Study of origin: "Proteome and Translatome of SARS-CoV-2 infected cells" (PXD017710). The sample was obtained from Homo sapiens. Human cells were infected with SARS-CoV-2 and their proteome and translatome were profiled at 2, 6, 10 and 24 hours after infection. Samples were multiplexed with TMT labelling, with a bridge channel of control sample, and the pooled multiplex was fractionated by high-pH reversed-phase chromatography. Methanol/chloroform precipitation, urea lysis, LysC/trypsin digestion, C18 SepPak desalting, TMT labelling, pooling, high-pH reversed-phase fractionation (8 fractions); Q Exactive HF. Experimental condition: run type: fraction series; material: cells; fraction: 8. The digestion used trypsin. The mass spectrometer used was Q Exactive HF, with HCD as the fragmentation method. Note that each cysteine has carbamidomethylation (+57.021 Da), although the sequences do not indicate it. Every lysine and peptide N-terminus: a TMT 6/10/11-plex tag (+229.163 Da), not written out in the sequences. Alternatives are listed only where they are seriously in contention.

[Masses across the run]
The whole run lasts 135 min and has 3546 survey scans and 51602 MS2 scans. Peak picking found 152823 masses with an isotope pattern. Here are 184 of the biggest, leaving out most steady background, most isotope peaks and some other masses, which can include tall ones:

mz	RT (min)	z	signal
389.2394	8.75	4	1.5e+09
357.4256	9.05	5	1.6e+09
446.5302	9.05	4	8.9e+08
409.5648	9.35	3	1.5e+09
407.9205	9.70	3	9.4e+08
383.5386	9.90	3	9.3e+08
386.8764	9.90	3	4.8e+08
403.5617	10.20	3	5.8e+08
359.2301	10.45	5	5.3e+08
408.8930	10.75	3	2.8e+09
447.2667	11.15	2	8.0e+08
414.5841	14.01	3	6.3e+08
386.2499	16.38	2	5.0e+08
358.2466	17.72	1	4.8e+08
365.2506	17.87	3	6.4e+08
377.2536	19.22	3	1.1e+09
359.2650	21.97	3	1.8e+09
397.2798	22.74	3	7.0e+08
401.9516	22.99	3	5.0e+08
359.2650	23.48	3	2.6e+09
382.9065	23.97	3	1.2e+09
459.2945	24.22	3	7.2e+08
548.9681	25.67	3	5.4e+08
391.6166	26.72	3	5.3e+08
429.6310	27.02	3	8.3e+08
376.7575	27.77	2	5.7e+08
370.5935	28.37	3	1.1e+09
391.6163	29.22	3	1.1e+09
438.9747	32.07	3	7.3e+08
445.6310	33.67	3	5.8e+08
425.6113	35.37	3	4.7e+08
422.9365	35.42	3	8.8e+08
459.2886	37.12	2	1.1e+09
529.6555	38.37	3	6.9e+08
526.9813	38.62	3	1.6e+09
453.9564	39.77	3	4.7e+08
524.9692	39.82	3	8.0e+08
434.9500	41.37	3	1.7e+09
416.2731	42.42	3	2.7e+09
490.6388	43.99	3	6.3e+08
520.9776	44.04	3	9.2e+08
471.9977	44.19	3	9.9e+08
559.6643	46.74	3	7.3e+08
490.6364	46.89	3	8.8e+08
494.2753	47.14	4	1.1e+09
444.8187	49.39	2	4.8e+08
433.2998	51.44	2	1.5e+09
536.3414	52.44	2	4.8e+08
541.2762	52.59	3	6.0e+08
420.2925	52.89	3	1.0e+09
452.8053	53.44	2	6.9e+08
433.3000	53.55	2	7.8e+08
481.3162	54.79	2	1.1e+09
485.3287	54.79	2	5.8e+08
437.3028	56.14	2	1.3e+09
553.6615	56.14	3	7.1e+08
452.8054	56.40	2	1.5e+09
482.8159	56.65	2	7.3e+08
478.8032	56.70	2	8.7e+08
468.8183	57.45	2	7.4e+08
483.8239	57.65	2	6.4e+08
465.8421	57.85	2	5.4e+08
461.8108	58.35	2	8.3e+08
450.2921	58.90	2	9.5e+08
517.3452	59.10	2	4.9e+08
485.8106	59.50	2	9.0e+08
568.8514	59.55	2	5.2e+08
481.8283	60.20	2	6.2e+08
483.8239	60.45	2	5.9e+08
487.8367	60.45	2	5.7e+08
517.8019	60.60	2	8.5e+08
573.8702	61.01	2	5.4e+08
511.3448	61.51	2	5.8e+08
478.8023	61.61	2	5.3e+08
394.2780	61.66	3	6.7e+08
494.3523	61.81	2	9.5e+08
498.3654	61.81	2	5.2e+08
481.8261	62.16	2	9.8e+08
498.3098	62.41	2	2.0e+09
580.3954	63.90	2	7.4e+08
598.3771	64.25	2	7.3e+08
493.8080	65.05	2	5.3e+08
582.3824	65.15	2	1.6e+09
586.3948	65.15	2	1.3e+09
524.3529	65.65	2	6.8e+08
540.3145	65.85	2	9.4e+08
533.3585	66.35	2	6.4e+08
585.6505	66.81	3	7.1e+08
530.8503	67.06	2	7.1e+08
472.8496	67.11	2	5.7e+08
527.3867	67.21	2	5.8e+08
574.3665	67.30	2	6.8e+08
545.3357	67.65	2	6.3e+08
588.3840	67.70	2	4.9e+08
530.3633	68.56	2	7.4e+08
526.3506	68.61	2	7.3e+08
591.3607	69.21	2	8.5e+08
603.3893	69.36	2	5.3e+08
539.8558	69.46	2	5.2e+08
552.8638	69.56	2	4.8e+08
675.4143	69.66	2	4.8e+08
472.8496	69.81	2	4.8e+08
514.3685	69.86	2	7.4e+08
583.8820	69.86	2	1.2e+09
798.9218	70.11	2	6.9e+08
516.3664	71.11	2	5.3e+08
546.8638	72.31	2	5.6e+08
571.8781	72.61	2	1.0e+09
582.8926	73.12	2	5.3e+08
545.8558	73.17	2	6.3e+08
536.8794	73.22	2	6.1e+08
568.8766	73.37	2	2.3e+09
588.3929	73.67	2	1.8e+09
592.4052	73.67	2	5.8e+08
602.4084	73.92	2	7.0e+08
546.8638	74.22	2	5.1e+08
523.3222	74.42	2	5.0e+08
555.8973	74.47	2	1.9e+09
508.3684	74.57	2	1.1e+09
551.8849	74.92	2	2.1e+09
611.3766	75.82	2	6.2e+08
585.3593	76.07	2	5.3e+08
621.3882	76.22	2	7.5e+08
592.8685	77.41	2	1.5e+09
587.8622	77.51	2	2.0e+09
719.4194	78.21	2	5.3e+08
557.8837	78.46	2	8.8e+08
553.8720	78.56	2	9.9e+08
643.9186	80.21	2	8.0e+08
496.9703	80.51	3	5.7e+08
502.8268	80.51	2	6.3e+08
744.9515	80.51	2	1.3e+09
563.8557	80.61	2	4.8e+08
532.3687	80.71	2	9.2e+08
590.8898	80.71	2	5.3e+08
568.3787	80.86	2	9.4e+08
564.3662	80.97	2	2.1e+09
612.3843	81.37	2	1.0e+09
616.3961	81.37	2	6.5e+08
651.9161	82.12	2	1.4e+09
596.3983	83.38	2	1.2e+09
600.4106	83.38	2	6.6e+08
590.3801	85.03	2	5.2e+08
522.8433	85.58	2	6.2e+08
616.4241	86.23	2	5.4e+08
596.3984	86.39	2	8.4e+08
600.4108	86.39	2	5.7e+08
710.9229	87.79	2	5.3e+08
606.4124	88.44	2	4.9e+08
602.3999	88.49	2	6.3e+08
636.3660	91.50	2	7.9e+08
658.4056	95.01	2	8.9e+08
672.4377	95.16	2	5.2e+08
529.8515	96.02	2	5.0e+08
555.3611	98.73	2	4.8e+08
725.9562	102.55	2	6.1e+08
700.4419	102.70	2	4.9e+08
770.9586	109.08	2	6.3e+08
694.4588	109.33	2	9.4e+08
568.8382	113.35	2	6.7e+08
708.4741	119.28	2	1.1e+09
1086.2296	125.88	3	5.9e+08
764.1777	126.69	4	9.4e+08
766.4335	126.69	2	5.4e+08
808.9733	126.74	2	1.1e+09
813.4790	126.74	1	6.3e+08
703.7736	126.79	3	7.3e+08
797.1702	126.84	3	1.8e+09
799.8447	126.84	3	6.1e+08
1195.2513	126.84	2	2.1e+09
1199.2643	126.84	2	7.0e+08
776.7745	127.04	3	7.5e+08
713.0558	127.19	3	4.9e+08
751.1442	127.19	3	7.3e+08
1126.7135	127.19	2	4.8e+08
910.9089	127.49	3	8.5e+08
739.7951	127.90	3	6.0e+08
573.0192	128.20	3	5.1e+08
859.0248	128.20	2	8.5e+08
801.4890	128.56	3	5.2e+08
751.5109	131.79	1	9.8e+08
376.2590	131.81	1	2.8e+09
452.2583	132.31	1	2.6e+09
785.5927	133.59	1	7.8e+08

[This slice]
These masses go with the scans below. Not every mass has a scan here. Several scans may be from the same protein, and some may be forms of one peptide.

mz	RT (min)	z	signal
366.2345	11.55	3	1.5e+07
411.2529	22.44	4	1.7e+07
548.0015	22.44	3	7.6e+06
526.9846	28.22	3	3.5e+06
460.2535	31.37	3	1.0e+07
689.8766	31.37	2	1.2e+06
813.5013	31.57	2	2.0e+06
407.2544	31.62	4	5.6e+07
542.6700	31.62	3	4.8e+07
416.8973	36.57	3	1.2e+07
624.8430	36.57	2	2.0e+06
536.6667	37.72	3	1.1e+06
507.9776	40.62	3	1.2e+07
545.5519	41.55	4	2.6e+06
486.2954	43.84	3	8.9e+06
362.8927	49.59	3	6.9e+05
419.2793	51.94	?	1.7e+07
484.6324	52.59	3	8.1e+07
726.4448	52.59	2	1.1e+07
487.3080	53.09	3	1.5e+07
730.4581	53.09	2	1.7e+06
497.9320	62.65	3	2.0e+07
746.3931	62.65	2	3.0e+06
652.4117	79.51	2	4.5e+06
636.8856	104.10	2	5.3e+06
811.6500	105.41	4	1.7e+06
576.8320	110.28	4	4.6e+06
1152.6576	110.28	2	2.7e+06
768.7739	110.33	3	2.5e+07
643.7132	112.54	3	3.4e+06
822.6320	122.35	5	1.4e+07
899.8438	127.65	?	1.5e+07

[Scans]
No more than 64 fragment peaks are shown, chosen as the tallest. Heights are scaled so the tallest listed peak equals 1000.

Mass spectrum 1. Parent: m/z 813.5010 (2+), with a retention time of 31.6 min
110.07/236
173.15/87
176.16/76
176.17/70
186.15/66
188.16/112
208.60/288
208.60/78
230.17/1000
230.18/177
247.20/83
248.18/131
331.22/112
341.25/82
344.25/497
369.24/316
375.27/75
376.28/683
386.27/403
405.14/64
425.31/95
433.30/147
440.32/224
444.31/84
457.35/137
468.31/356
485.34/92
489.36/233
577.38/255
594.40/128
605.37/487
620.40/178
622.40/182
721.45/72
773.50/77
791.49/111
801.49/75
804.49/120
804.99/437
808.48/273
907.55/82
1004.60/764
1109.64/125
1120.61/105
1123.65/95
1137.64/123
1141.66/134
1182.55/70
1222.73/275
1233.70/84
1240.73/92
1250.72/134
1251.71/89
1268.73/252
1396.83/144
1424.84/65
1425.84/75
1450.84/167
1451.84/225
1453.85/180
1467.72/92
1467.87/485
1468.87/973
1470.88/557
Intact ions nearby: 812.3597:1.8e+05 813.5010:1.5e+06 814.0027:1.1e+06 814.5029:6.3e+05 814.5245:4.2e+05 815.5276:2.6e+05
Peak identities: 230.17: tag ion | 1004.60: y7 | 376.28: y1 | 605.37: b3-NH3 | 804.99: parent-NH3^2+ | 386.27: b1 | 468.31: b2-NH3 | 1222.73: y9-H2O | 808.48: y5 | 110.07: Imm-H | 489.36: y2 | 622.40: b3 | 620.40: y3 | 457.35: a2 | 1141.66: y8 | 1250.72: b9 | 594.40: a3 | 1109.64: a8 | 1137.64: b8 | 804.49: parent-H2O^2+ | 1120.61: b8-NH3 | 1123.65: y8-H2O | 1240.73: y9 | 485.34: b2 | 1233.70: b9-NH3 | 907.55: y6 | 801.49: b5-NH3 | 721.45: y4
Proposed peptide: RVHPVSTMIK [99%]
Source protein: L-lactate dehydrogenase A chain (LDHA, P00338)

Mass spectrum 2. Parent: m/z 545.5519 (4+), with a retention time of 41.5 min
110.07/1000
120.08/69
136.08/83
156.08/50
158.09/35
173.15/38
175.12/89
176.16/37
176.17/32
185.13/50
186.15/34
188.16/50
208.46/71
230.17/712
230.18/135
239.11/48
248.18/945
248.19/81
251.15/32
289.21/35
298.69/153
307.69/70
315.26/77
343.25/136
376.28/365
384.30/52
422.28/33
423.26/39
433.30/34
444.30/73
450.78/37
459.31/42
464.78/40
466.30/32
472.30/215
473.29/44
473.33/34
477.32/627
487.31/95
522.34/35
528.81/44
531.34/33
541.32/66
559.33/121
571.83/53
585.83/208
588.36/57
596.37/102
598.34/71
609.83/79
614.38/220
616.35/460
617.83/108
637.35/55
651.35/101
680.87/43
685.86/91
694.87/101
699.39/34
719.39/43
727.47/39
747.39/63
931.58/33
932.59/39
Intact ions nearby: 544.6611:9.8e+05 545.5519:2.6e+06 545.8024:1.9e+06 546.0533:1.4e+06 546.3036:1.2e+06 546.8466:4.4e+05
Peak identities: none
Proposed peptide: no peptide assigned

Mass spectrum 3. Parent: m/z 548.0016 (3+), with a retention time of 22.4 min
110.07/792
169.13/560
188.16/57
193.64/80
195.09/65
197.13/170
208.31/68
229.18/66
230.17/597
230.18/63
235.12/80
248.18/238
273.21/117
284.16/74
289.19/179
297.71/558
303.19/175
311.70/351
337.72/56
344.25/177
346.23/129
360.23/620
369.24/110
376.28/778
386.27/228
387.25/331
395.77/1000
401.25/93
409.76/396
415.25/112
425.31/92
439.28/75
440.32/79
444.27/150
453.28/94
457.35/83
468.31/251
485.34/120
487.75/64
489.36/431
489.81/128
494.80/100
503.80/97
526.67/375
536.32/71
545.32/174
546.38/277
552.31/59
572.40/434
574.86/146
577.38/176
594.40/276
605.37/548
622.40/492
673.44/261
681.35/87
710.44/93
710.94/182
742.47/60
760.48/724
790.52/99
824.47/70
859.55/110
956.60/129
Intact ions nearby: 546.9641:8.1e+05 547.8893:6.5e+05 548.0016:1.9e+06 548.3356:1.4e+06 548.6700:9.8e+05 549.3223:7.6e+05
Compared with scan 1, the neutral mass is about 16.00 Da heavier. Shared peaks include that scan's b1, b2, b3, y1 and y2. Moved by the same mass: scan 1's y5 to 824.47.
Peak identities: 110.07: Imm-H | 376.28: y1 | 760.48: y5-CH4SO | 360.23: b4^2+ | 230.17: tag ion | 169.13: int PV-CO | 605.37: b3-NH3 | 622.40: b3 | 572.40: y3-CH4SO | 489.36: y2 | 409.76: b5^2+ | 526.67: parent-CH4SO^3+ | 311.70: b3^2+ | 594.40: a3 | 673.44: y4-CH4SO | 468.31: b2-NH3 | 386.27: b1 | 303.19: b3-NH3^2+ | 197.13: int PV | 444.27: b6-H2O^2+ | 956.60: y7-CH4SO | 485.34: b2 | 859.55: y6-CH4SO | 494.80: b7-H2O^2+ | 503.80: b7^2+ | 453.28: b6^2+ | 401.25: b5-NH3^2+ | 457.35: a2 | 193.64: b1^2+ | 235.12: int HP | 284.16: int PVS | 824.47: y5
Proposed peptide: RVHPVSTM[Oxidation]IK [99%]
Source protein: L-lactate dehydrogenase A chain (LDHA, P00338)

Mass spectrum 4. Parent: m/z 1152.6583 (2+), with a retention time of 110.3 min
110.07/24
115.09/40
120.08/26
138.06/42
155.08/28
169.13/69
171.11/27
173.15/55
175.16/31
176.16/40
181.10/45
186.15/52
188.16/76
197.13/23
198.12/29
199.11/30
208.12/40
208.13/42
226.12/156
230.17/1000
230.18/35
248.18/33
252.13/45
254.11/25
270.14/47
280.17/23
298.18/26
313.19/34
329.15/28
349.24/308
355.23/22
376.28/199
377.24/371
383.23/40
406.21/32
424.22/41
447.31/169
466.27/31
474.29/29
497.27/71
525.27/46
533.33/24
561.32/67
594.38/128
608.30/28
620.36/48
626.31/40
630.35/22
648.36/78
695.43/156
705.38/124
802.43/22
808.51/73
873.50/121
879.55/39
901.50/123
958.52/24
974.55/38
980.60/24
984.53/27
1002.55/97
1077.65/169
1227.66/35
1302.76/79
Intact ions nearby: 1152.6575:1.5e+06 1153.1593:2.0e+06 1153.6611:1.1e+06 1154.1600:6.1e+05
Peak identities: 230.17: tag ion | 377.24: b1 | 349.24: a1 | 376.28: y1 | 1077.65: y8 | 447.31: y2 | 226.12: int PQ | 695.43: y4 | 594.38: y3 | 705.38: b5 | 901.50: b7 | 873.50: a7 | 1002.55: b8 | 1302.76: y10 | 648.36: b4 | 808.51: y5 | 169.13: int PV-CO | 561.32: b3 | 620.36: a4 | 270.14: int PTA | 525.27: int PSSGPV | 252.13: int PTA-H2O | 181.10: int TP-H2O | 424.22: int TPQP | 383.23: int PTAL | 879.55: y6 | 974.55: a8 | 1227.66: b10 | 199.11: int TP | 198.12: int PQ-CO | 474.29: b2 | 155.08: int GP | 329.15: int PSSG | 984.53: b8-H2O | 171.11: int TP-CO | 298.18: int PVT | 120.08: Imm-F | 980.60: y7 | 533.33: a3 | 280.17: int PVT-H2O | 197.13: int PV | 630.35: b4-H2O | 802.43: b6
Proposed peptide: FPSSGPVTPQPTALTFAK [99%]
Source protein: Lipid droplet-regulating VLDL assembly factor AUP1 (AUP1, Q9Y679)

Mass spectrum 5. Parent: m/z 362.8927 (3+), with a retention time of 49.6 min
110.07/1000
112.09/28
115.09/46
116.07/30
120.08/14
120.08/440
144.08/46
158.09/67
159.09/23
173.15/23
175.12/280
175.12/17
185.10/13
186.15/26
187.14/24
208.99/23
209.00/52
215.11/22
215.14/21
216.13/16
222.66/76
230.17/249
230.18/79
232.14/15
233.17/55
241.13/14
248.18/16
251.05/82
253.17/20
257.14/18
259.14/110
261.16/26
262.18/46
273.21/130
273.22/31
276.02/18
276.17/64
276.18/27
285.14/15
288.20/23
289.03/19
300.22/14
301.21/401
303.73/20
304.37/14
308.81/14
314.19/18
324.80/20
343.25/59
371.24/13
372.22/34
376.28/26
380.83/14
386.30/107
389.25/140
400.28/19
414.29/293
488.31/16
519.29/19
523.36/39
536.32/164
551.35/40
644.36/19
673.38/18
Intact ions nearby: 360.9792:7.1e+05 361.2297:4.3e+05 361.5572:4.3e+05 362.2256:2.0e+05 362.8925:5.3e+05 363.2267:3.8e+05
Peak identities: 110.07: Imm-H | 120.08: Imm-F | 301.21: b1 | 414.29: b2 | 175.12: y1 | 230.17: tag ion | 536.32: y4 | 389.25: y3 | 273.21: a1 | 259.14: y2-NH3 | 386.30: a2 | 158.09: y1-NH3 | 276.17: y2 | 233.17: int FL-CO | 551.35: b3 | 523.36: a3 | 372.22: y3-NH3 | 112.09: Imm-R-NH3 | 276.18: b3^2+ | 261.16: int FL | 187.14: int LT-CO | 215.14: int LT | 519.29: y4-NH3 | 673.38: y5 | 257.14: int HF-CO | 285.14: int HF | 371.24: y3-H2O
Proposed peptide: ALHFLTR [95%]
Source protein: Sterol regulatory element-binding protein 1 (SREBF1, P36956)

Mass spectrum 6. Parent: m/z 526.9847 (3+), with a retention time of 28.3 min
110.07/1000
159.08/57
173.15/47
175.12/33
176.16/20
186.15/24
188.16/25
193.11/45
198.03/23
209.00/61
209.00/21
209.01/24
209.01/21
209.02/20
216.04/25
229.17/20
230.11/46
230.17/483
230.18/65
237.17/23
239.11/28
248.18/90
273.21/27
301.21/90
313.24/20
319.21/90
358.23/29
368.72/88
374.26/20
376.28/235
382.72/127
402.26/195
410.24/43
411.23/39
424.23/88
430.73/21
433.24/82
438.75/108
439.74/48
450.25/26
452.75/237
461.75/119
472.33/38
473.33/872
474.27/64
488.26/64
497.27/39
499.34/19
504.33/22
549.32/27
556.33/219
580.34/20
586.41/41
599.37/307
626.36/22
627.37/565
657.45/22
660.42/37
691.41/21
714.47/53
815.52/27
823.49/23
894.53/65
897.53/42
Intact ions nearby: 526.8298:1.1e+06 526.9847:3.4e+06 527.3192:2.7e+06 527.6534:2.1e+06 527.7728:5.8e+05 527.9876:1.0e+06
Peak identities: 110.07: Imm-H | 473.33: y2 | 627.37: b5 | 230.17: tag ion | 599.37: a5 | 452.75: b8-H2O^2+ | 376.28: y1 | 556.33: b4 | 402.26: b2 | 382.72: b6^2+ | 461.75: b8^2+ | 301.21: b1 | 424.23: b7-H2O^2+ | 433.24: b7^2+ | 488.26: b9-H2O^2+ | 159.08: int TG | 714.47: y5 | 230.11: int TGA | 586.41: y3 | 497.27: b9^2+ | 239.11: int HT | 815.52: y6 | 273.21: a1 | 237.17: y2^2+ | 657.45: y4 | 374.26: a2 | 580.34: y10-H2O^2+
Proposed peptide: ATPGAHTGAIPK [99%]
Source protein: Armadillo repeat-containing X-linked protein 2 (ARMCX2, Q7L311)

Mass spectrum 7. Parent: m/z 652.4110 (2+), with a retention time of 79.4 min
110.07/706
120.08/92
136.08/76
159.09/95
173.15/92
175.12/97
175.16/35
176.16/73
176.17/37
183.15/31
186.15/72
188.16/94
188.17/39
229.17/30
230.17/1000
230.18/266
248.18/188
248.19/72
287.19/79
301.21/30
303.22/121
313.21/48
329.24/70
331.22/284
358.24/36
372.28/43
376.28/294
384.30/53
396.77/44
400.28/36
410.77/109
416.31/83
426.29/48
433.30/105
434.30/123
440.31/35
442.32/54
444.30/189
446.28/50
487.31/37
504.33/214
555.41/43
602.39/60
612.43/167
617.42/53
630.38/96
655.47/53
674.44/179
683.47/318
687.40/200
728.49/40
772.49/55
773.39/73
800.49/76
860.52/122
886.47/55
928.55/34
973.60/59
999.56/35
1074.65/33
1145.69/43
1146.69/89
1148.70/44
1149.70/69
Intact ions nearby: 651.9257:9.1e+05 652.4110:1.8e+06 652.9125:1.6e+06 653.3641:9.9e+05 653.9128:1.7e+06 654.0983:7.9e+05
Peak identities: 230.17: tag ion | 376.28: y1 | 331.22: b1 | 504.33: y2 | 687.40: b4 | 444.30: b2 | 674.44: y4 | 860.52: y5 | 303.22: a1 | 630.38: b3 | 159.09: Imm-W | 416.31: a2 | 800.49: b5 | 602.39: a3 | 973.60: y6 | 772.49: a5 | 617.42: y3 | 426.29: b2-H2O | 487.31: y6^2+ | 928.55: b6
Proposed peptide: TLWGIQK [99%]
Source protein: L-lactate dehydrogenase A chain (LDHA, P00338)

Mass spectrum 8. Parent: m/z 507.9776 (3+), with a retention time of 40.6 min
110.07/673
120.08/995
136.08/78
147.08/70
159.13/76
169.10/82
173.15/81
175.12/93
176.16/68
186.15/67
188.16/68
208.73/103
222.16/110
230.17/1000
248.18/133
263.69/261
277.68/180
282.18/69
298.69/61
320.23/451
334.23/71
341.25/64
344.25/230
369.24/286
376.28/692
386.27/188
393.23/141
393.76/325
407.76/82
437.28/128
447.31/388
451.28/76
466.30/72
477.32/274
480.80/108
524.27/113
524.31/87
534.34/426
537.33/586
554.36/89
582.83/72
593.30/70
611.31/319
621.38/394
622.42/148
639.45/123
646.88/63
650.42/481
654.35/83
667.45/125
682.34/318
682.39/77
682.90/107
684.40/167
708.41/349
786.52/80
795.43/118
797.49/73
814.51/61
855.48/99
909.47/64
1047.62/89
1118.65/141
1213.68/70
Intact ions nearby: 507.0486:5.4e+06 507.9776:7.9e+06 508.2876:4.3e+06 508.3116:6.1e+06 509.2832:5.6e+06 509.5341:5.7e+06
Peak identities: 230.17: tag ion | 120.08: Imm-F | 376.28: y1 | 537.33: b3-NH3 | 650.42: b4-NH3 | 534.34: y3 | 621.38: y4 | 447.31: y2 | 708.41: y5 | 386.27: b1 | 277.68: b3^2+ | 667.45: b4 | 639.45: a4 | 855.48: y6 | 554.36: b3 | 169.10: int PA | 407.76: b5^2+ | 786.52: a5 | 451.28: b6^2+ | 797.49: b5-NH3 | 466.30: b2-NH3 | 334.23: b4^2+ | 282.18: int PAL | 814.51: b5
Proposed peptide: RPALFSSSAK [99%]
Source protein: General transcription factor 3C polypeptide 5 (GTF3C5, Q9Y5Q8)

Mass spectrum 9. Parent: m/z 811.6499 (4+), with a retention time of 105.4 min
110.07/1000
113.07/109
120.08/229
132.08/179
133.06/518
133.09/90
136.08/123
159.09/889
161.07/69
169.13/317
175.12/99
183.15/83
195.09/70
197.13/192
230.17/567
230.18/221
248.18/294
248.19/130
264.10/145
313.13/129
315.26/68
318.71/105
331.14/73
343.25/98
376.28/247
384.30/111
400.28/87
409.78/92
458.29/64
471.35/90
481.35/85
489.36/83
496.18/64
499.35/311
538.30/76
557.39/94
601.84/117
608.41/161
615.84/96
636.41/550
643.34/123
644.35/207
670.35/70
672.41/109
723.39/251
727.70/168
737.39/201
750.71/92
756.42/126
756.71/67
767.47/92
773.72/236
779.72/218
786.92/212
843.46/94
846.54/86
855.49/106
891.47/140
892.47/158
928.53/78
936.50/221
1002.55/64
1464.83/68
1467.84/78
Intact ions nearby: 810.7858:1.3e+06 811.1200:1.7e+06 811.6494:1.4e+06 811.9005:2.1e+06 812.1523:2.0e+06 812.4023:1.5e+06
Peak identities: 110.07: Imm-H | 159.09: Imm-W | 230.17: tag ion | 636.41: b4 | 133.06: y1 | 169.13: int VP-CO | 499.35: b3 | 936.50: b15^2+ | 786.92: b12^2+ | 644.35: b10^2+ | 737.39: b11^2+ | 197.13: int VP | 727.70: b18^3+ | 608.41: a4 | 264.10: y2 | 313.13: int WSG-H2O | 318.71: b4^2+ | 343.25: b1 | 615.84: b9^2+ | 843.46: b13^2+ | 471.35: a3 | 400.28: b2 | 846.54: b6 | 538.30: b8-H2O^2+ | 331.14: int WSG | 195.09: int HG | 670.35: b16^3+ | 315.26: a1 | 756.71: b19^3+ | 458.29: b7-H2O^2+
Proposed peptide: LGVHPLSCHGWVLGEHGDSSVPVWSGMN [99%]
Source protein: L-lactate dehydrogenase A chain (LDHA, P00338)

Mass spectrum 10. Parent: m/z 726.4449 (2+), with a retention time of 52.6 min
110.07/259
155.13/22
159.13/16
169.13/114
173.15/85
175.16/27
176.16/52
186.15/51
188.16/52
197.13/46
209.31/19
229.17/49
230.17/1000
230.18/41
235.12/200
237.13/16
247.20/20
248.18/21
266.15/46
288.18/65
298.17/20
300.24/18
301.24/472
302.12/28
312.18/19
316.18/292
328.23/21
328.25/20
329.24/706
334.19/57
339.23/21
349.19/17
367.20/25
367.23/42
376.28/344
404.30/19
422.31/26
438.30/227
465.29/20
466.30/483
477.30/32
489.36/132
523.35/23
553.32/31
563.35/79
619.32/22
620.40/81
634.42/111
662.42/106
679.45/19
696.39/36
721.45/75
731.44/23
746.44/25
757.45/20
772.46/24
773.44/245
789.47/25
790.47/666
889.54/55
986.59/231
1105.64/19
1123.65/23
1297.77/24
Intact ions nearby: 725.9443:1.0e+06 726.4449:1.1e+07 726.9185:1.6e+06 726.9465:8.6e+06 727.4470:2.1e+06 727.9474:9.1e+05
Relative to scan 1, this peptide measures about 174.11 Da lighter. The peaks in common include scan 1's y1, y2, y3 and y4.
Peak identities: 230.17: tag ion | 329.24: b1 | 790.47: y5 | 466.30: b2 | 301.24: a1 | 376.28: y1 | 110.07: Imm-H | 773.44: y5-NH3 | 986.59: y7 | 438.30: a2 | 235.12: int HP | 489.36: y2 | 169.13: int PV-CO | 634.42: a4 | 662.42: b4 | 620.40: y3 | 563.35: b3 | 721.45: y4 | 334.19: int HPV | 889.54: y6 | 266.15: int PVS[Dehydrated] | 197.13: int PV | 553.32: y8-H2O^2+ | 302.12: int S[Dehydrated]TM | 367.20: int PVS[Dehydrated]T | 772.46: y5-H2O | 731.44: b5 | 1123.65: y8 | 1105.64: y8-H2O
Proposed peptide: VHPVS[Dehydrated]TMIK [90%]
Source protein: L-lactate dehydrogenase A chain (LDHA, P00338)

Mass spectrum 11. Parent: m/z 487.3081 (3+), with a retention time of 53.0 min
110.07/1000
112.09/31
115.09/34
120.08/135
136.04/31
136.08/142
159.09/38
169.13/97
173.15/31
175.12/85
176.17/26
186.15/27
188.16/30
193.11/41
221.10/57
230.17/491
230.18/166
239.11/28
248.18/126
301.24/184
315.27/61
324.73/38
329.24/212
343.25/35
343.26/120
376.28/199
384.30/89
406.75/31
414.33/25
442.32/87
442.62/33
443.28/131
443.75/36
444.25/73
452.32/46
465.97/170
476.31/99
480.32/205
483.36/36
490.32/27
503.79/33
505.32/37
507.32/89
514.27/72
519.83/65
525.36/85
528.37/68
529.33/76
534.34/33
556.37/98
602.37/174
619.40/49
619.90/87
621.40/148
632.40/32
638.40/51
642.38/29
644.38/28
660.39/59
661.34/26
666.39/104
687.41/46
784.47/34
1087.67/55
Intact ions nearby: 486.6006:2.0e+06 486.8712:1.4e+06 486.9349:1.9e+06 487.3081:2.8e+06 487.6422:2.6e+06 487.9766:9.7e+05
Peak identities: 230.17: tag ion | 329.24: b1 | 376.28: y1 | 301.24: a1 | 602.37: y3 | 465.97: parent-CH4SO^3+ | 442.32: b2 | 525.36: b3-CH4SO | 505.32: y2 | 112.09: Imm-R-NH3 | 414.33: a2
Proposed peptide: VLM[Oxidation]LRPEK [90%]
Source protein: General transcription factor 3C polypeptide 5 (GTF3C5, Q9Y5Q8)

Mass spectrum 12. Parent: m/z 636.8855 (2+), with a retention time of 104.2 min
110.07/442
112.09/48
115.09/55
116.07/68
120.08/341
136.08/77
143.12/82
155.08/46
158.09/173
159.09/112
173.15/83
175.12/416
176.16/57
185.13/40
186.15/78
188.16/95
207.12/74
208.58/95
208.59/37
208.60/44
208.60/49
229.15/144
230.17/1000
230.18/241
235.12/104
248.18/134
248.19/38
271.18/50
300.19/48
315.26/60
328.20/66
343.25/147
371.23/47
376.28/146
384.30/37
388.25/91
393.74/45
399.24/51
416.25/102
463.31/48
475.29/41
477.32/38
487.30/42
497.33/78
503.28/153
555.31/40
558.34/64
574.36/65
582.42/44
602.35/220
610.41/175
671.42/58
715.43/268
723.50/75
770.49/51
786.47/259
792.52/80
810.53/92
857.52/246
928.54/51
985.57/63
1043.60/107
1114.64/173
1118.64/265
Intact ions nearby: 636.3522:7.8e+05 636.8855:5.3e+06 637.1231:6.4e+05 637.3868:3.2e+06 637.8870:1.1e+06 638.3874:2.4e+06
Peak identities: 230.17: tag ion | 175.12: y1 | 715.43: b4 | 786.47: b5 | 602.35: b3 | 158.09: y1-NH3 | 503.28: b2 | 159.09: Imm-W | 416.25: b1 | 388.25: a1 | 328.20: y3-NH3 | 574.36: a3 | 558.34: y6 | 985.57: b8 | 671.42: y7 | 928.54: b7 | 399.24: y4-NH3 | 770.49: y8 | 271.18: y2-NH3 | 300.19: int SVL | 112.09: Imm-R-NH3 | 371.23: int SVLA | 487.30: y5 | 475.29: a2
Proposed peptide: WSVLAAAGLR [99%]
Source protein: Leucine-rich repeat and WD repeat-containing protein 1 (LRWD1, Q9UFC0)

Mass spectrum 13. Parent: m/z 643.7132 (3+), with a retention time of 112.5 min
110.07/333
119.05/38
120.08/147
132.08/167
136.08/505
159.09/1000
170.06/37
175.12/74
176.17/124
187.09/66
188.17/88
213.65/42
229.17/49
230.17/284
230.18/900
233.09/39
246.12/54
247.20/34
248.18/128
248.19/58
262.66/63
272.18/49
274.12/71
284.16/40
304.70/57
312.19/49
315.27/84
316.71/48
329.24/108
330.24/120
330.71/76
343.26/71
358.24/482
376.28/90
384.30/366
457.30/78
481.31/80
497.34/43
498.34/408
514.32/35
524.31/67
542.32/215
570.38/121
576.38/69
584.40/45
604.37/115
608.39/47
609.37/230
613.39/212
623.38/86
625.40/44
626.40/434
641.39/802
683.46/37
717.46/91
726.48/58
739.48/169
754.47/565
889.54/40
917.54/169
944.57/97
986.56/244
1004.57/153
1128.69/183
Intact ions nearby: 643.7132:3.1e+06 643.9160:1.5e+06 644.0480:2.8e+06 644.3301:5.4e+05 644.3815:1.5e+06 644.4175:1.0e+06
Peak identities: none
Proposed peptide: unknown

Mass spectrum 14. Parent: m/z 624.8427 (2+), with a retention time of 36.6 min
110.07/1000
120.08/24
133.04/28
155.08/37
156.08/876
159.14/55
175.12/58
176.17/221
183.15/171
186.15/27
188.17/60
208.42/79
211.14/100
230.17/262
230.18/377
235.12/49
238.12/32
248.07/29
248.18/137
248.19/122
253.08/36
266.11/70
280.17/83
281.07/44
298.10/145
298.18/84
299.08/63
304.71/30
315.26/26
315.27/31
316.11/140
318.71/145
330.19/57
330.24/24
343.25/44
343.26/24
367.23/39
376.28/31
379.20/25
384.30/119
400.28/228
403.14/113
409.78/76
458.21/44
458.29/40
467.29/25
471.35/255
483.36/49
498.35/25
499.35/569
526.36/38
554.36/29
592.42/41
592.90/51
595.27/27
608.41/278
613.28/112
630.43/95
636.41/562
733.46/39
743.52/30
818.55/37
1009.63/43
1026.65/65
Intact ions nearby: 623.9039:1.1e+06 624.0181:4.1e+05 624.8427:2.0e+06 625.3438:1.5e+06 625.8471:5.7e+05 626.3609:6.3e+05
Compared with scan 9, this peptide measures about 1994.90 Da lighter. The peaks in common include that scan's b1, b2, b3, b4 and b4^2+.
Peak identities: 110.07: Imm-H | 156.08: y1 | 499.35: b3 | 636.41: b4 | 608.41: a4 | 230.17: tag ion | 471.35: a3 | 400.28: b2 | 183.15: int PL-CO | 318.71: b4^2+ | 298.10: y2-H2O | 316.11: y2 | 403.14: y3 | 613.28: y5 | 211.14: int PL | 298.18: int PLS | 280.17: int PLS-H2O | 235.12: int HP | 343.25: b1 | 458.21: int PLSC | 458.29: b7-H2O^2+ | 367.23: b5^2+ | 733.46: b5 | 248.07: int SC | 133.04: Imm-C(cam) | 595.27: y5-H2O | 315.26: a1 | 467.29: b7^2+
Proposed peptide: LGVHPLSCH [99%]
Source protein: L-lactate dehydrogenase A chain (LDHA, P00338)

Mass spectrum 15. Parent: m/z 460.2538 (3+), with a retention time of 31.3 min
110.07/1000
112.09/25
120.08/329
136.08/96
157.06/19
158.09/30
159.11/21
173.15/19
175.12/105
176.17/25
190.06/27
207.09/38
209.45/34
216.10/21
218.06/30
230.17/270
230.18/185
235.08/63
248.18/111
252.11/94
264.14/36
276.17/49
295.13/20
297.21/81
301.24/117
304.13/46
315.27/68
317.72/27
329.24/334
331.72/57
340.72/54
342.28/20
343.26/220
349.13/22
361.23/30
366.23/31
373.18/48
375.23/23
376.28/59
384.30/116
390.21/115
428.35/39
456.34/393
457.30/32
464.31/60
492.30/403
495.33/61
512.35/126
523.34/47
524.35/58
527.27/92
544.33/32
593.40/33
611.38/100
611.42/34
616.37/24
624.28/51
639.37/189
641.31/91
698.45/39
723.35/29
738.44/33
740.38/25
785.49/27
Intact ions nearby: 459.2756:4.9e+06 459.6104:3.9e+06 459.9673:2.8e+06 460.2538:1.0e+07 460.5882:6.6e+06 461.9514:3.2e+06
Peak identities: 110.07: Imm-H | 492.30: b2 | 329.24: b1 | 120.08: Imm-F | 230.17: tag ion | 639.37: b3 | 301.24: a1 | 390.21: y3 | 175.12: y1 | 611.38: a3 | 136.08: Imm-Y | 252.11: int NH | 527.27: y4 | 641.31: y5 | 464.31: a2 | 624.28: y5-NH3 | 276.17: y2 | 373.18: y3-NH3 | 264.14: y4^2+ | 738.44: b4 | 158.09: y1-NH3 | 723.35: y6-NH3 | 740.38: y6 | 112.09: Imm-R-NH3 | 216.10: int NT
Proposed peptide: VYFVNHNTR [99%]
Source protein: E3 ubiquitin-protein ligase Itchy homolog (ITCH, Q96J02)

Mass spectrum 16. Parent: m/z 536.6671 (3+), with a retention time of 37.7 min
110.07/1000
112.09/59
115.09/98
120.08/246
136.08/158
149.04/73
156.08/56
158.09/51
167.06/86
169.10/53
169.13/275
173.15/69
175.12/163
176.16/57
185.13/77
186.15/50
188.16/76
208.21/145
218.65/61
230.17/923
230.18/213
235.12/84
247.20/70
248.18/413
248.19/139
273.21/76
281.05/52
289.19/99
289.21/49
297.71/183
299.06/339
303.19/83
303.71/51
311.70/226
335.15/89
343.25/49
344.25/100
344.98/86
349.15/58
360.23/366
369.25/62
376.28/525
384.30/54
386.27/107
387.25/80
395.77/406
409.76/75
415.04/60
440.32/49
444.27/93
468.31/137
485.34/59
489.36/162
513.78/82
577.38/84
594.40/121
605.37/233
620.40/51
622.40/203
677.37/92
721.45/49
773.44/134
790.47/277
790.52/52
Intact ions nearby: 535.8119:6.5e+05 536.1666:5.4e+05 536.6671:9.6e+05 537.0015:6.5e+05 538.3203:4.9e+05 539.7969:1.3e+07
Relative to scan 1, the neutral mass is about 18.01 Da lighter. Shared peaks include that scan's b1, b2, b3, y1, y2, y3 and y4. Moved by the same mass: scan 1's y5 to 790.47.
Peak identities: 110.07: Imm-H | 230.17: tag ion | 376.28: y1 | 360.23: b4^2+ | 790.47: y5 | 605.37: b3-NH3 | 311.70: b3^2+ | 622.40: b3 | 489.36: y2 | 468.31: b2-NH3 | 773.44: y5-NH3 | 594.40: a3 | 386.27: b1 | 444.27: b6^2+ | 303.19: b3-NH3^2+ | 409.76: b5^2+ | 112.09: Imm-R-NH3 | 485.34: b2 | 620.40: y3 | 721.45: y4
Proposed peptide: RVHPVS[Dehydrated]TMIK [90%]
Source protein: L-lactate dehydrogenase A chain (LDHA, P00338)

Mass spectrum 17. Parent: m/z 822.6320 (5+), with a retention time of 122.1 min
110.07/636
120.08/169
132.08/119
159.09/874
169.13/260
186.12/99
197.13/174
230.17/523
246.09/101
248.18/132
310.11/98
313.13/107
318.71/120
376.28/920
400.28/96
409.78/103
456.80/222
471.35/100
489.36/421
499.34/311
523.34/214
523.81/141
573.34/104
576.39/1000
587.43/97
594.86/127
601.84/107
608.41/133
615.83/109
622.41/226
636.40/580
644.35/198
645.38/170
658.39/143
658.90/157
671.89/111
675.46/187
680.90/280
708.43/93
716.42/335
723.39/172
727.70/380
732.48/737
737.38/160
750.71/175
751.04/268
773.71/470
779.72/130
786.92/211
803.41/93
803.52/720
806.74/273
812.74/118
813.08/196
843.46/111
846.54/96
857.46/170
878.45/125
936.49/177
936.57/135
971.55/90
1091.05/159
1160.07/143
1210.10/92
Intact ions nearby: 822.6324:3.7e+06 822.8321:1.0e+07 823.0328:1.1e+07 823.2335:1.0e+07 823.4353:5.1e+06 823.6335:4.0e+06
Peak identities: 576.39: y3 | 376.28: y1 | 159.09: Imm-W | 732.48: y5 | 803.52: y6 | 110.07: Imm-H | 636.40: b4 | 230.17: tag ion | 489.36: y2 | 727.70: b18^3+ | 499.34: b3 | 169.13: int VP-CO | 786.92: b12^2+ | 644.35: b10^2+ | 813.08: b21^3+ isotope | 675.46: y4 | 936.49: b15^2+ | 197.13: int VP | 737.38: b11^2+ | 1091.05: b18^2+ | 1160.07: b20-H2O^2+ | 608.41: a4 | 779.72: b20^3+ | 318.71: b4^2+ | 812.74: b21^3+ | 843.46: b13^2+ | 615.83: b9^2+ | 246.09: int MN | 471.35: a3 | 310.11: int HGD | 400.28: b2 | 846.54: b6
Proposed peptide: LGVHPLSCHGWVLGEHGDSS[Dehydrated]VPVWSGMNVAGVSLK [30%] or LGVHPLSCHGWVLGEHGDSSVPVWS[Dehydrated]GMNVAGVSLK [30%] or LGVHPLSCHGWVLGEHGDS[Dehydrated]SVPVWSGMNVAGVSLK [25%]
Source protein: L-lactate dehydrogenase A chain (LDHA, P00338)

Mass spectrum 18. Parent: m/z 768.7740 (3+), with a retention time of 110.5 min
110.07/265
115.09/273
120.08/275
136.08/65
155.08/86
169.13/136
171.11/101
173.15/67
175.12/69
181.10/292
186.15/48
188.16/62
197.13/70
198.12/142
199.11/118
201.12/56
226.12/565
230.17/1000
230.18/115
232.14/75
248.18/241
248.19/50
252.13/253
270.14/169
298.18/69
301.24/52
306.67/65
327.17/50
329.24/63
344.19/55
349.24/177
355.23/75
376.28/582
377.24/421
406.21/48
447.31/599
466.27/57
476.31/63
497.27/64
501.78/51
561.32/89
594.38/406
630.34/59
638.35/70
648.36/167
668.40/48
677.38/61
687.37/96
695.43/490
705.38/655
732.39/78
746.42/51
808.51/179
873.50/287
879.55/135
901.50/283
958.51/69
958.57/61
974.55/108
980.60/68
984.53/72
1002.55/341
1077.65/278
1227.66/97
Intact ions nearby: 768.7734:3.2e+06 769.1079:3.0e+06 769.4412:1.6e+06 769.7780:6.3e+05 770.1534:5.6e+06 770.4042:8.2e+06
The same neutral mass as scan 4, in a different charge state and at about the same time. Recurring here: that scan's y1, y2, y3, y4, y5, y6, y7 and y8.
Peak identities: 230.17: tag ion | 705.38: b5 | 447.31: y2 | 376.28: y1 | 226.12: int PQ | 695.43: y4 | 377.24: b1 | 594.38: y3 | 1002.55: b8 | 181.10: int TP-H2O | 873.50: a7 | 901.50: b7 | 1077.65: y8 | 120.08: Imm-F | 252.13: int PTA-H2O | 808.51: y5 | 349.24: a1 | 270.14: int PTA | 648.36: b4 | 198.12: int PQ-CO | 169.13: int PV-CO | 879.55: y6 | 199.11: int TP | 974.55: a8 | 171.11: int TP-CO | 1227.66: b10 | 687.37: b5-H2O | 561.32: b3 | 155.08: int GP | 984.53: b8-H2O | 197.13: int PV | 298.18: int PVT | 980.60: y7 | 677.38: a5 | 630.34: b4-H2O | 201.12: int VT | 327.17: int TPQ
Proposed peptide: FPSSGPVTPQPTALTFAK [99%]
Source protein: Lipid droplet-regulating VLDL assembly factor AUP1 (AUP1, Q9Y679)

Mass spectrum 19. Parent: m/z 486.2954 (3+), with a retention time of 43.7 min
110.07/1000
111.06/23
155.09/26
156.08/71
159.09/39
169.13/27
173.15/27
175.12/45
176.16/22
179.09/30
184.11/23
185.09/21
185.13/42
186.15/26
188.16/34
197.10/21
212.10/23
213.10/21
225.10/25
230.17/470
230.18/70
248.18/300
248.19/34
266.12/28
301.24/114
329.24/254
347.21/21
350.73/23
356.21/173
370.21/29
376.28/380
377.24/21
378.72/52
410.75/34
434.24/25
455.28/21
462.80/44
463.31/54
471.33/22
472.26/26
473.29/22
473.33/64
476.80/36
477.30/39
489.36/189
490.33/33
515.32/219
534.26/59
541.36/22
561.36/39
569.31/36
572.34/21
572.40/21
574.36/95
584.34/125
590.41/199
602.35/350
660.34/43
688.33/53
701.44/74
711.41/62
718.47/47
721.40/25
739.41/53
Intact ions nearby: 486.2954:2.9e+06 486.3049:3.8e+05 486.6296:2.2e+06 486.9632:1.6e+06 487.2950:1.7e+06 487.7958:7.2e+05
Peak identities: 110.07: Imm-H | 230.17: tag ion | 376.28: y1 | 602.35: b3 | 329.24: b1 | 515.32: b2 | 590.41: y3 | 489.36: y2 | 584.34: b3-H2O | 301.24: a1 | 574.36: a3 | 701.44: y4-NH3 | 711.41: a4 | 739.41: b4 | 718.47: y4 | 159.09: Imm-W | 370.21: b4^2+ | 266.12: int HQ | 225.10: int SH | 434.24: b5^2+ | 721.40: b4-H2O | 350.73: y4-H2O^2+ | 197.10: int SH-CO | 572.40: y3-H2O
Proposed peptide: VWSHQTLK [99%]
Source protein: E3 ubiquitin-protein ligase Itchy homolog (ITCH, Q96J02)

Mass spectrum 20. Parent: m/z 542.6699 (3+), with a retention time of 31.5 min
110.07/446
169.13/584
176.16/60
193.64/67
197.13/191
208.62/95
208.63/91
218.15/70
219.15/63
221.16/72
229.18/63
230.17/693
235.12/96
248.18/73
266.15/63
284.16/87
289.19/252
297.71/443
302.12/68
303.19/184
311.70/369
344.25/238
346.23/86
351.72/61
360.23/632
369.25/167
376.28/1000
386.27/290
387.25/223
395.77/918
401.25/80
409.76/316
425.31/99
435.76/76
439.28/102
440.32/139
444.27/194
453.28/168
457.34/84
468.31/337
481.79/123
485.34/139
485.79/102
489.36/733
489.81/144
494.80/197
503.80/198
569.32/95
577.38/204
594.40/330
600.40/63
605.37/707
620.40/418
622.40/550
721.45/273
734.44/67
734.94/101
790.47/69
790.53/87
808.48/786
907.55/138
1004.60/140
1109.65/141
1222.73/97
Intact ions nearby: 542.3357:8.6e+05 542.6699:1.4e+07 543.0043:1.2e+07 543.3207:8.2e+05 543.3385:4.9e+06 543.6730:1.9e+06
The same neutral mass as scan 1, at another charge and at about the same time. Recurring here: scan 1's b3, y1, y2, y3, y4, y5, y6 and y7.
Peak identities: 376.28: y1 | 808.48: y5 | 489.36: y2 | 605.37: b3-NH3 | 230.17: tag ion | 360.23: b4^2+ | 169.13: int PV-CO | 622.40: b3 | 110.07: Imm-H | 620.40: y3 | 311.70: b3^2+ | 468.31: b2-NH3 | 594.40: a3 | 409.76: b5^2+ | 386.27: b1 | 721.45: y4 | 503.80: b7^2+ | 494.80: b7-H2O^2+ | 444.27: b6-H2O^2+ | 197.13: int PV | 303.19: b3-NH3^2+ | 453.28: b6^2+ | 1004.60: y7 | 485.34: b2 | 907.55: y6 | 235.12: int HP | 569.32: b8^2+ | 284.16: int PVS | 457.34: a2 | 401.25: b5-NH3^2+ | 790.47: y5-H2O | 193.64: b1^2+ | 266.15: int PVS-H2O | 351.72: b4-NH3^2+
Proposed peptide: RVHPVSTMIK [99%]
Source protein: L-lactate dehydrogenase A chain (LDHA, P00338)

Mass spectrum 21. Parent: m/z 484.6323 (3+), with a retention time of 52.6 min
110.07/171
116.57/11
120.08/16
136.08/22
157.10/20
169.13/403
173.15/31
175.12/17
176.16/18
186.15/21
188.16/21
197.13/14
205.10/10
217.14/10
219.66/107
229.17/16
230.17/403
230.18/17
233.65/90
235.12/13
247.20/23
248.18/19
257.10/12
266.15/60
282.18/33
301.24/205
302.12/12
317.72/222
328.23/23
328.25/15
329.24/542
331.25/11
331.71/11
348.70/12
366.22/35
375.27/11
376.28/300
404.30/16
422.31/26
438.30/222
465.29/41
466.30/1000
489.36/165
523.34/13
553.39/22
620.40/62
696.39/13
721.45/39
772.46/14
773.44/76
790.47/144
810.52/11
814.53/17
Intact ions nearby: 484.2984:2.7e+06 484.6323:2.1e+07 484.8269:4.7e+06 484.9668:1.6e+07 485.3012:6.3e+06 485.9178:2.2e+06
The same neutral mass as scan 10, at another charge and at about the same time. Shared peaks include scan 10's b1, b2, y1, y2, y3, y4 and y5.
Peak identities: 466.30: b2 | 329.24: b1 | 169.13: int PV-CO | 230.17: tag ion | 376.28: y1 | 438.30: a2 | 301.24: a1 | 110.07: Imm-H | 489.36: y2 | 790.47: y5 | 233.65: b2^2+ | 773.44: y5-NH3 | 620.40: y3 | 266.15: int PVS[Dehydrated] | 721.45: y4 | 366.22: b5^2+ | 282.18: b3^2+ | 197.13: int PV | 772.46: y5-H2O | 235.12: int HP | 302.12: int S[Dehydrated]TM | 331.71: b4^2+
Proposed peptide: VHPVS[Dehydrated]TMIK [90%]
Source protein: L-lactate dehydrogenase A chain (LDHA, P00338)

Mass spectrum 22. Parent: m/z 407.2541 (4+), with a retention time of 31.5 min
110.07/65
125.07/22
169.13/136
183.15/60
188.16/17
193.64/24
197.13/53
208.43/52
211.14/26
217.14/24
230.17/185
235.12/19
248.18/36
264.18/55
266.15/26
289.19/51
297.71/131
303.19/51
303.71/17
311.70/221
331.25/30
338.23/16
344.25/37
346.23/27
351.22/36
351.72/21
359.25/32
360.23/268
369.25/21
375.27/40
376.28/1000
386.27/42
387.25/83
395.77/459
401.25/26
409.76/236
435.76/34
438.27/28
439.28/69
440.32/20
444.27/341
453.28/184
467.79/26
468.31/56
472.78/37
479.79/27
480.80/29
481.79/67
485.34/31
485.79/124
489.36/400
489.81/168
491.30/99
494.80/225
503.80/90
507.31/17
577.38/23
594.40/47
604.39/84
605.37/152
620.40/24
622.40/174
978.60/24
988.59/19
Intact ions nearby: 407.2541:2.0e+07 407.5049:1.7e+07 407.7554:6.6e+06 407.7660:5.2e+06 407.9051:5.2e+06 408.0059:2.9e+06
Same neutral mass as scan 1, at another charge and at about the same time. Recurring here: that scan's b1, b2, b3, y1, y2 and y3.
Peak identities: 376.28: y1 | 489.36: y2 | 444.27: b6-H2O^2+ | 360.23: b4^2+ | 409.76: b5^2+ | 494.80: b7-H2O^2+ | 311.70: b3^2+ | 230.17: tag ion | 453.28: b6^2+ | 622.40: b3 | 605.37: b3-NH3 | 169.13: int PV-CO | 503.80: b7^2+ | 604.39: b3-H2O | 110.07: Imm-H | 468.31: b2-NH3 | 197.13: int PV | 303.19: b3-NH3^2+ | 594.40: a3 | 386.27: b1 | 351.22: b4-H2O^2+ | 359.25: y1-NH3 | 485.34: b2 | 401.25: b5-NH3^2+ | 193.64: b1^2+ | 620.40: y3 | 351.72: b4-NH3^2+ | 235.12: int HP | 988.59: b7-H2O
Proposed peptide: RVHPVSTMIK [99%]
Source protein: L-lactate dehydrogenase A chain (LDHA, P00338)

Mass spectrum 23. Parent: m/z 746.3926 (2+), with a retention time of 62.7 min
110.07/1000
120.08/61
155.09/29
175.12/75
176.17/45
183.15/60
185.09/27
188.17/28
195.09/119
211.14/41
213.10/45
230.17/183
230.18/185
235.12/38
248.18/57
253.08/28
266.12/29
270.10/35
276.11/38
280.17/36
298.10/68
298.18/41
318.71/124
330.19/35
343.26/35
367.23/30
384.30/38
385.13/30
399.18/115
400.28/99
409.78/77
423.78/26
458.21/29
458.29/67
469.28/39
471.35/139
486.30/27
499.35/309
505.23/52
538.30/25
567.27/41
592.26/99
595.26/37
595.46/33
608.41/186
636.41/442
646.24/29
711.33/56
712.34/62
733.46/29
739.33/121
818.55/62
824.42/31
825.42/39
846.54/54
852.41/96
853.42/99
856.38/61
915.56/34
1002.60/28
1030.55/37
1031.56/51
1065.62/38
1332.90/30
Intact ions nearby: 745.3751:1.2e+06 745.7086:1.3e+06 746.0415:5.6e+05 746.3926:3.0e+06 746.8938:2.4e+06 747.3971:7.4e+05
Against scan 14, the neutral mass is about 243.10 Da heavier. Shared peaks include that scan's b1, b2, b3, b4, b5 and b5^2+. Shifted by that mass: that scan's y1 to 399.18 (y3 here), y3 to 646.24 (y5 here), y5 to 856.38 (y7 here).
Peak identities: 110.07: Imm-H | 636.41: b4 | 499.35: b3 | 608.41: a4 | 230.17: tag ion | 471.35: a3 | 195.09: int HG | 399.18: y3 | 400.28: b2 | 298.10: int CH | 458.29: b7-H2O^2+ | 818.55: a6 | 856.38: y7 | 183.15: int PL-CO | 846.54: b6 | 298.18: int PLS | 211.14: int PL | 235.12: int HP | 595.26: int PLSCH | 280.17: int PLS-H2O | 343.26: b1 | 270.10: int CH-CO | 915.56: b7-H2O | 385.13: int SCH | 367.23: b5^2+ | 646.24: y5 | 733.46: b5 | 423.78: b6^2+ | 538.30: b8-H2O^2+
Proposed peptide: LGVHPLSCHGW [98%]
Source protein: L-lactate dehydrogenase A chain (LDHA, P00338)

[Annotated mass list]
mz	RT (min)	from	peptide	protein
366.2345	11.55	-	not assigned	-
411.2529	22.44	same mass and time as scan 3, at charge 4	RVHPVSTM[Oxidation]IK	LDHA
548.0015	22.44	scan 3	RVHPVSTM[Oxidation]IK	LDHA
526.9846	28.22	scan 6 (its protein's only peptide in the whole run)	ATPGAHTGAIPK	ARMCX2 (rests on one peptide)
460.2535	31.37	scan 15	VYFVNHNTR	ITCH
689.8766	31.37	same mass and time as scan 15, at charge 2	VYFVNHNTR	ITCH
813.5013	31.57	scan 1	RVHPVSTMIK	LDHA
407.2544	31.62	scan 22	RVHPVSTMIK	LDHA
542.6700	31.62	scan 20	RVHPVSTMIK	LDHA
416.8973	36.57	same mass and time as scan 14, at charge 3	LGVHPLSCH	LDHA
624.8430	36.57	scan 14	LGVHPLSCH	LDHA
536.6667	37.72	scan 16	RVHPVS[Dehydrated]TMIK	LDHA
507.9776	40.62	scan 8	RPALFSSSAK	GTF3C5
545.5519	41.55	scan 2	not assigned	-
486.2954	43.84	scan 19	VWSHQTLK	ITCH
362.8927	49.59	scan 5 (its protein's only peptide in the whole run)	ALHFLTR	SREBF1 (rests on one peptide)
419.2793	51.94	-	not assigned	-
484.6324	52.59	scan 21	VHPVS[Dehydrated]TMIK	LDHA
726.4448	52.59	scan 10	VHPVS[Dehydrated]TMIK	LDHA
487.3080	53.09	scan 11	VLM[Oxidation]LRPEK	GTF3C5
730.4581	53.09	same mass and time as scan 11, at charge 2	VLM[Oxidation]LRPEK	GTF3C5
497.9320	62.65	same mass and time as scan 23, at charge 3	LGVHPLSCHGW	LDHA
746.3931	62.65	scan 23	LGVHPLSCHGW	LDHA
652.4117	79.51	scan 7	TLWGIQK	LDHA
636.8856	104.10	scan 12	WSVLAAAGLR	LRWD1
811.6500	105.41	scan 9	LGVHPLSCHGWVLGEHGDSSVPVWSGMN	LDHA
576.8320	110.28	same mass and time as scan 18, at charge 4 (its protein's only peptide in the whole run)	FPSSGPVTPQPTALTFAK	AUP1 (rests on one peptide)
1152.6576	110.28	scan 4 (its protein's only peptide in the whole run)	FPSSGPVTPQPTALTFAK	AUP1 (rests on one peptide)
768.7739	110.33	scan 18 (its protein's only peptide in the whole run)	FPSSGPVTPQPTALTFAK	AUP1 (rests on one peptide)
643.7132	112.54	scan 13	not assigned	-
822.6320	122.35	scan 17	LGVHPLSCHGWVLGEHGDSS[Dehydrated]VPVWSGMNVAGVSLK (site uncertain)	LDHA
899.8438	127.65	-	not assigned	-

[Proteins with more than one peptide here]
- Scans 1, 3, 7, 9, 10, 14, 16, 17, 20, 21, 22 and 23: 7 peptides of L-lactate dehydrogenase A chain (LDHA, P00338). These scans cover residues 178-212, 269-278 and 322-328 of its 332 residues.
- Scans 8 and 11: 2 peptides of General transcription factor 3C polypeptide 5 (GTF3C5, Q9Y5Q8). These scans cover residues 149-156 and 463-472 of its 519 residues.
- Scans 15 and 19: 2 peptides of E3 ubiquitin-protein ligase Itchy homolog (ITCH, Q96J02). These scans cover residues 83-90 and 454-462 of its 903 residues.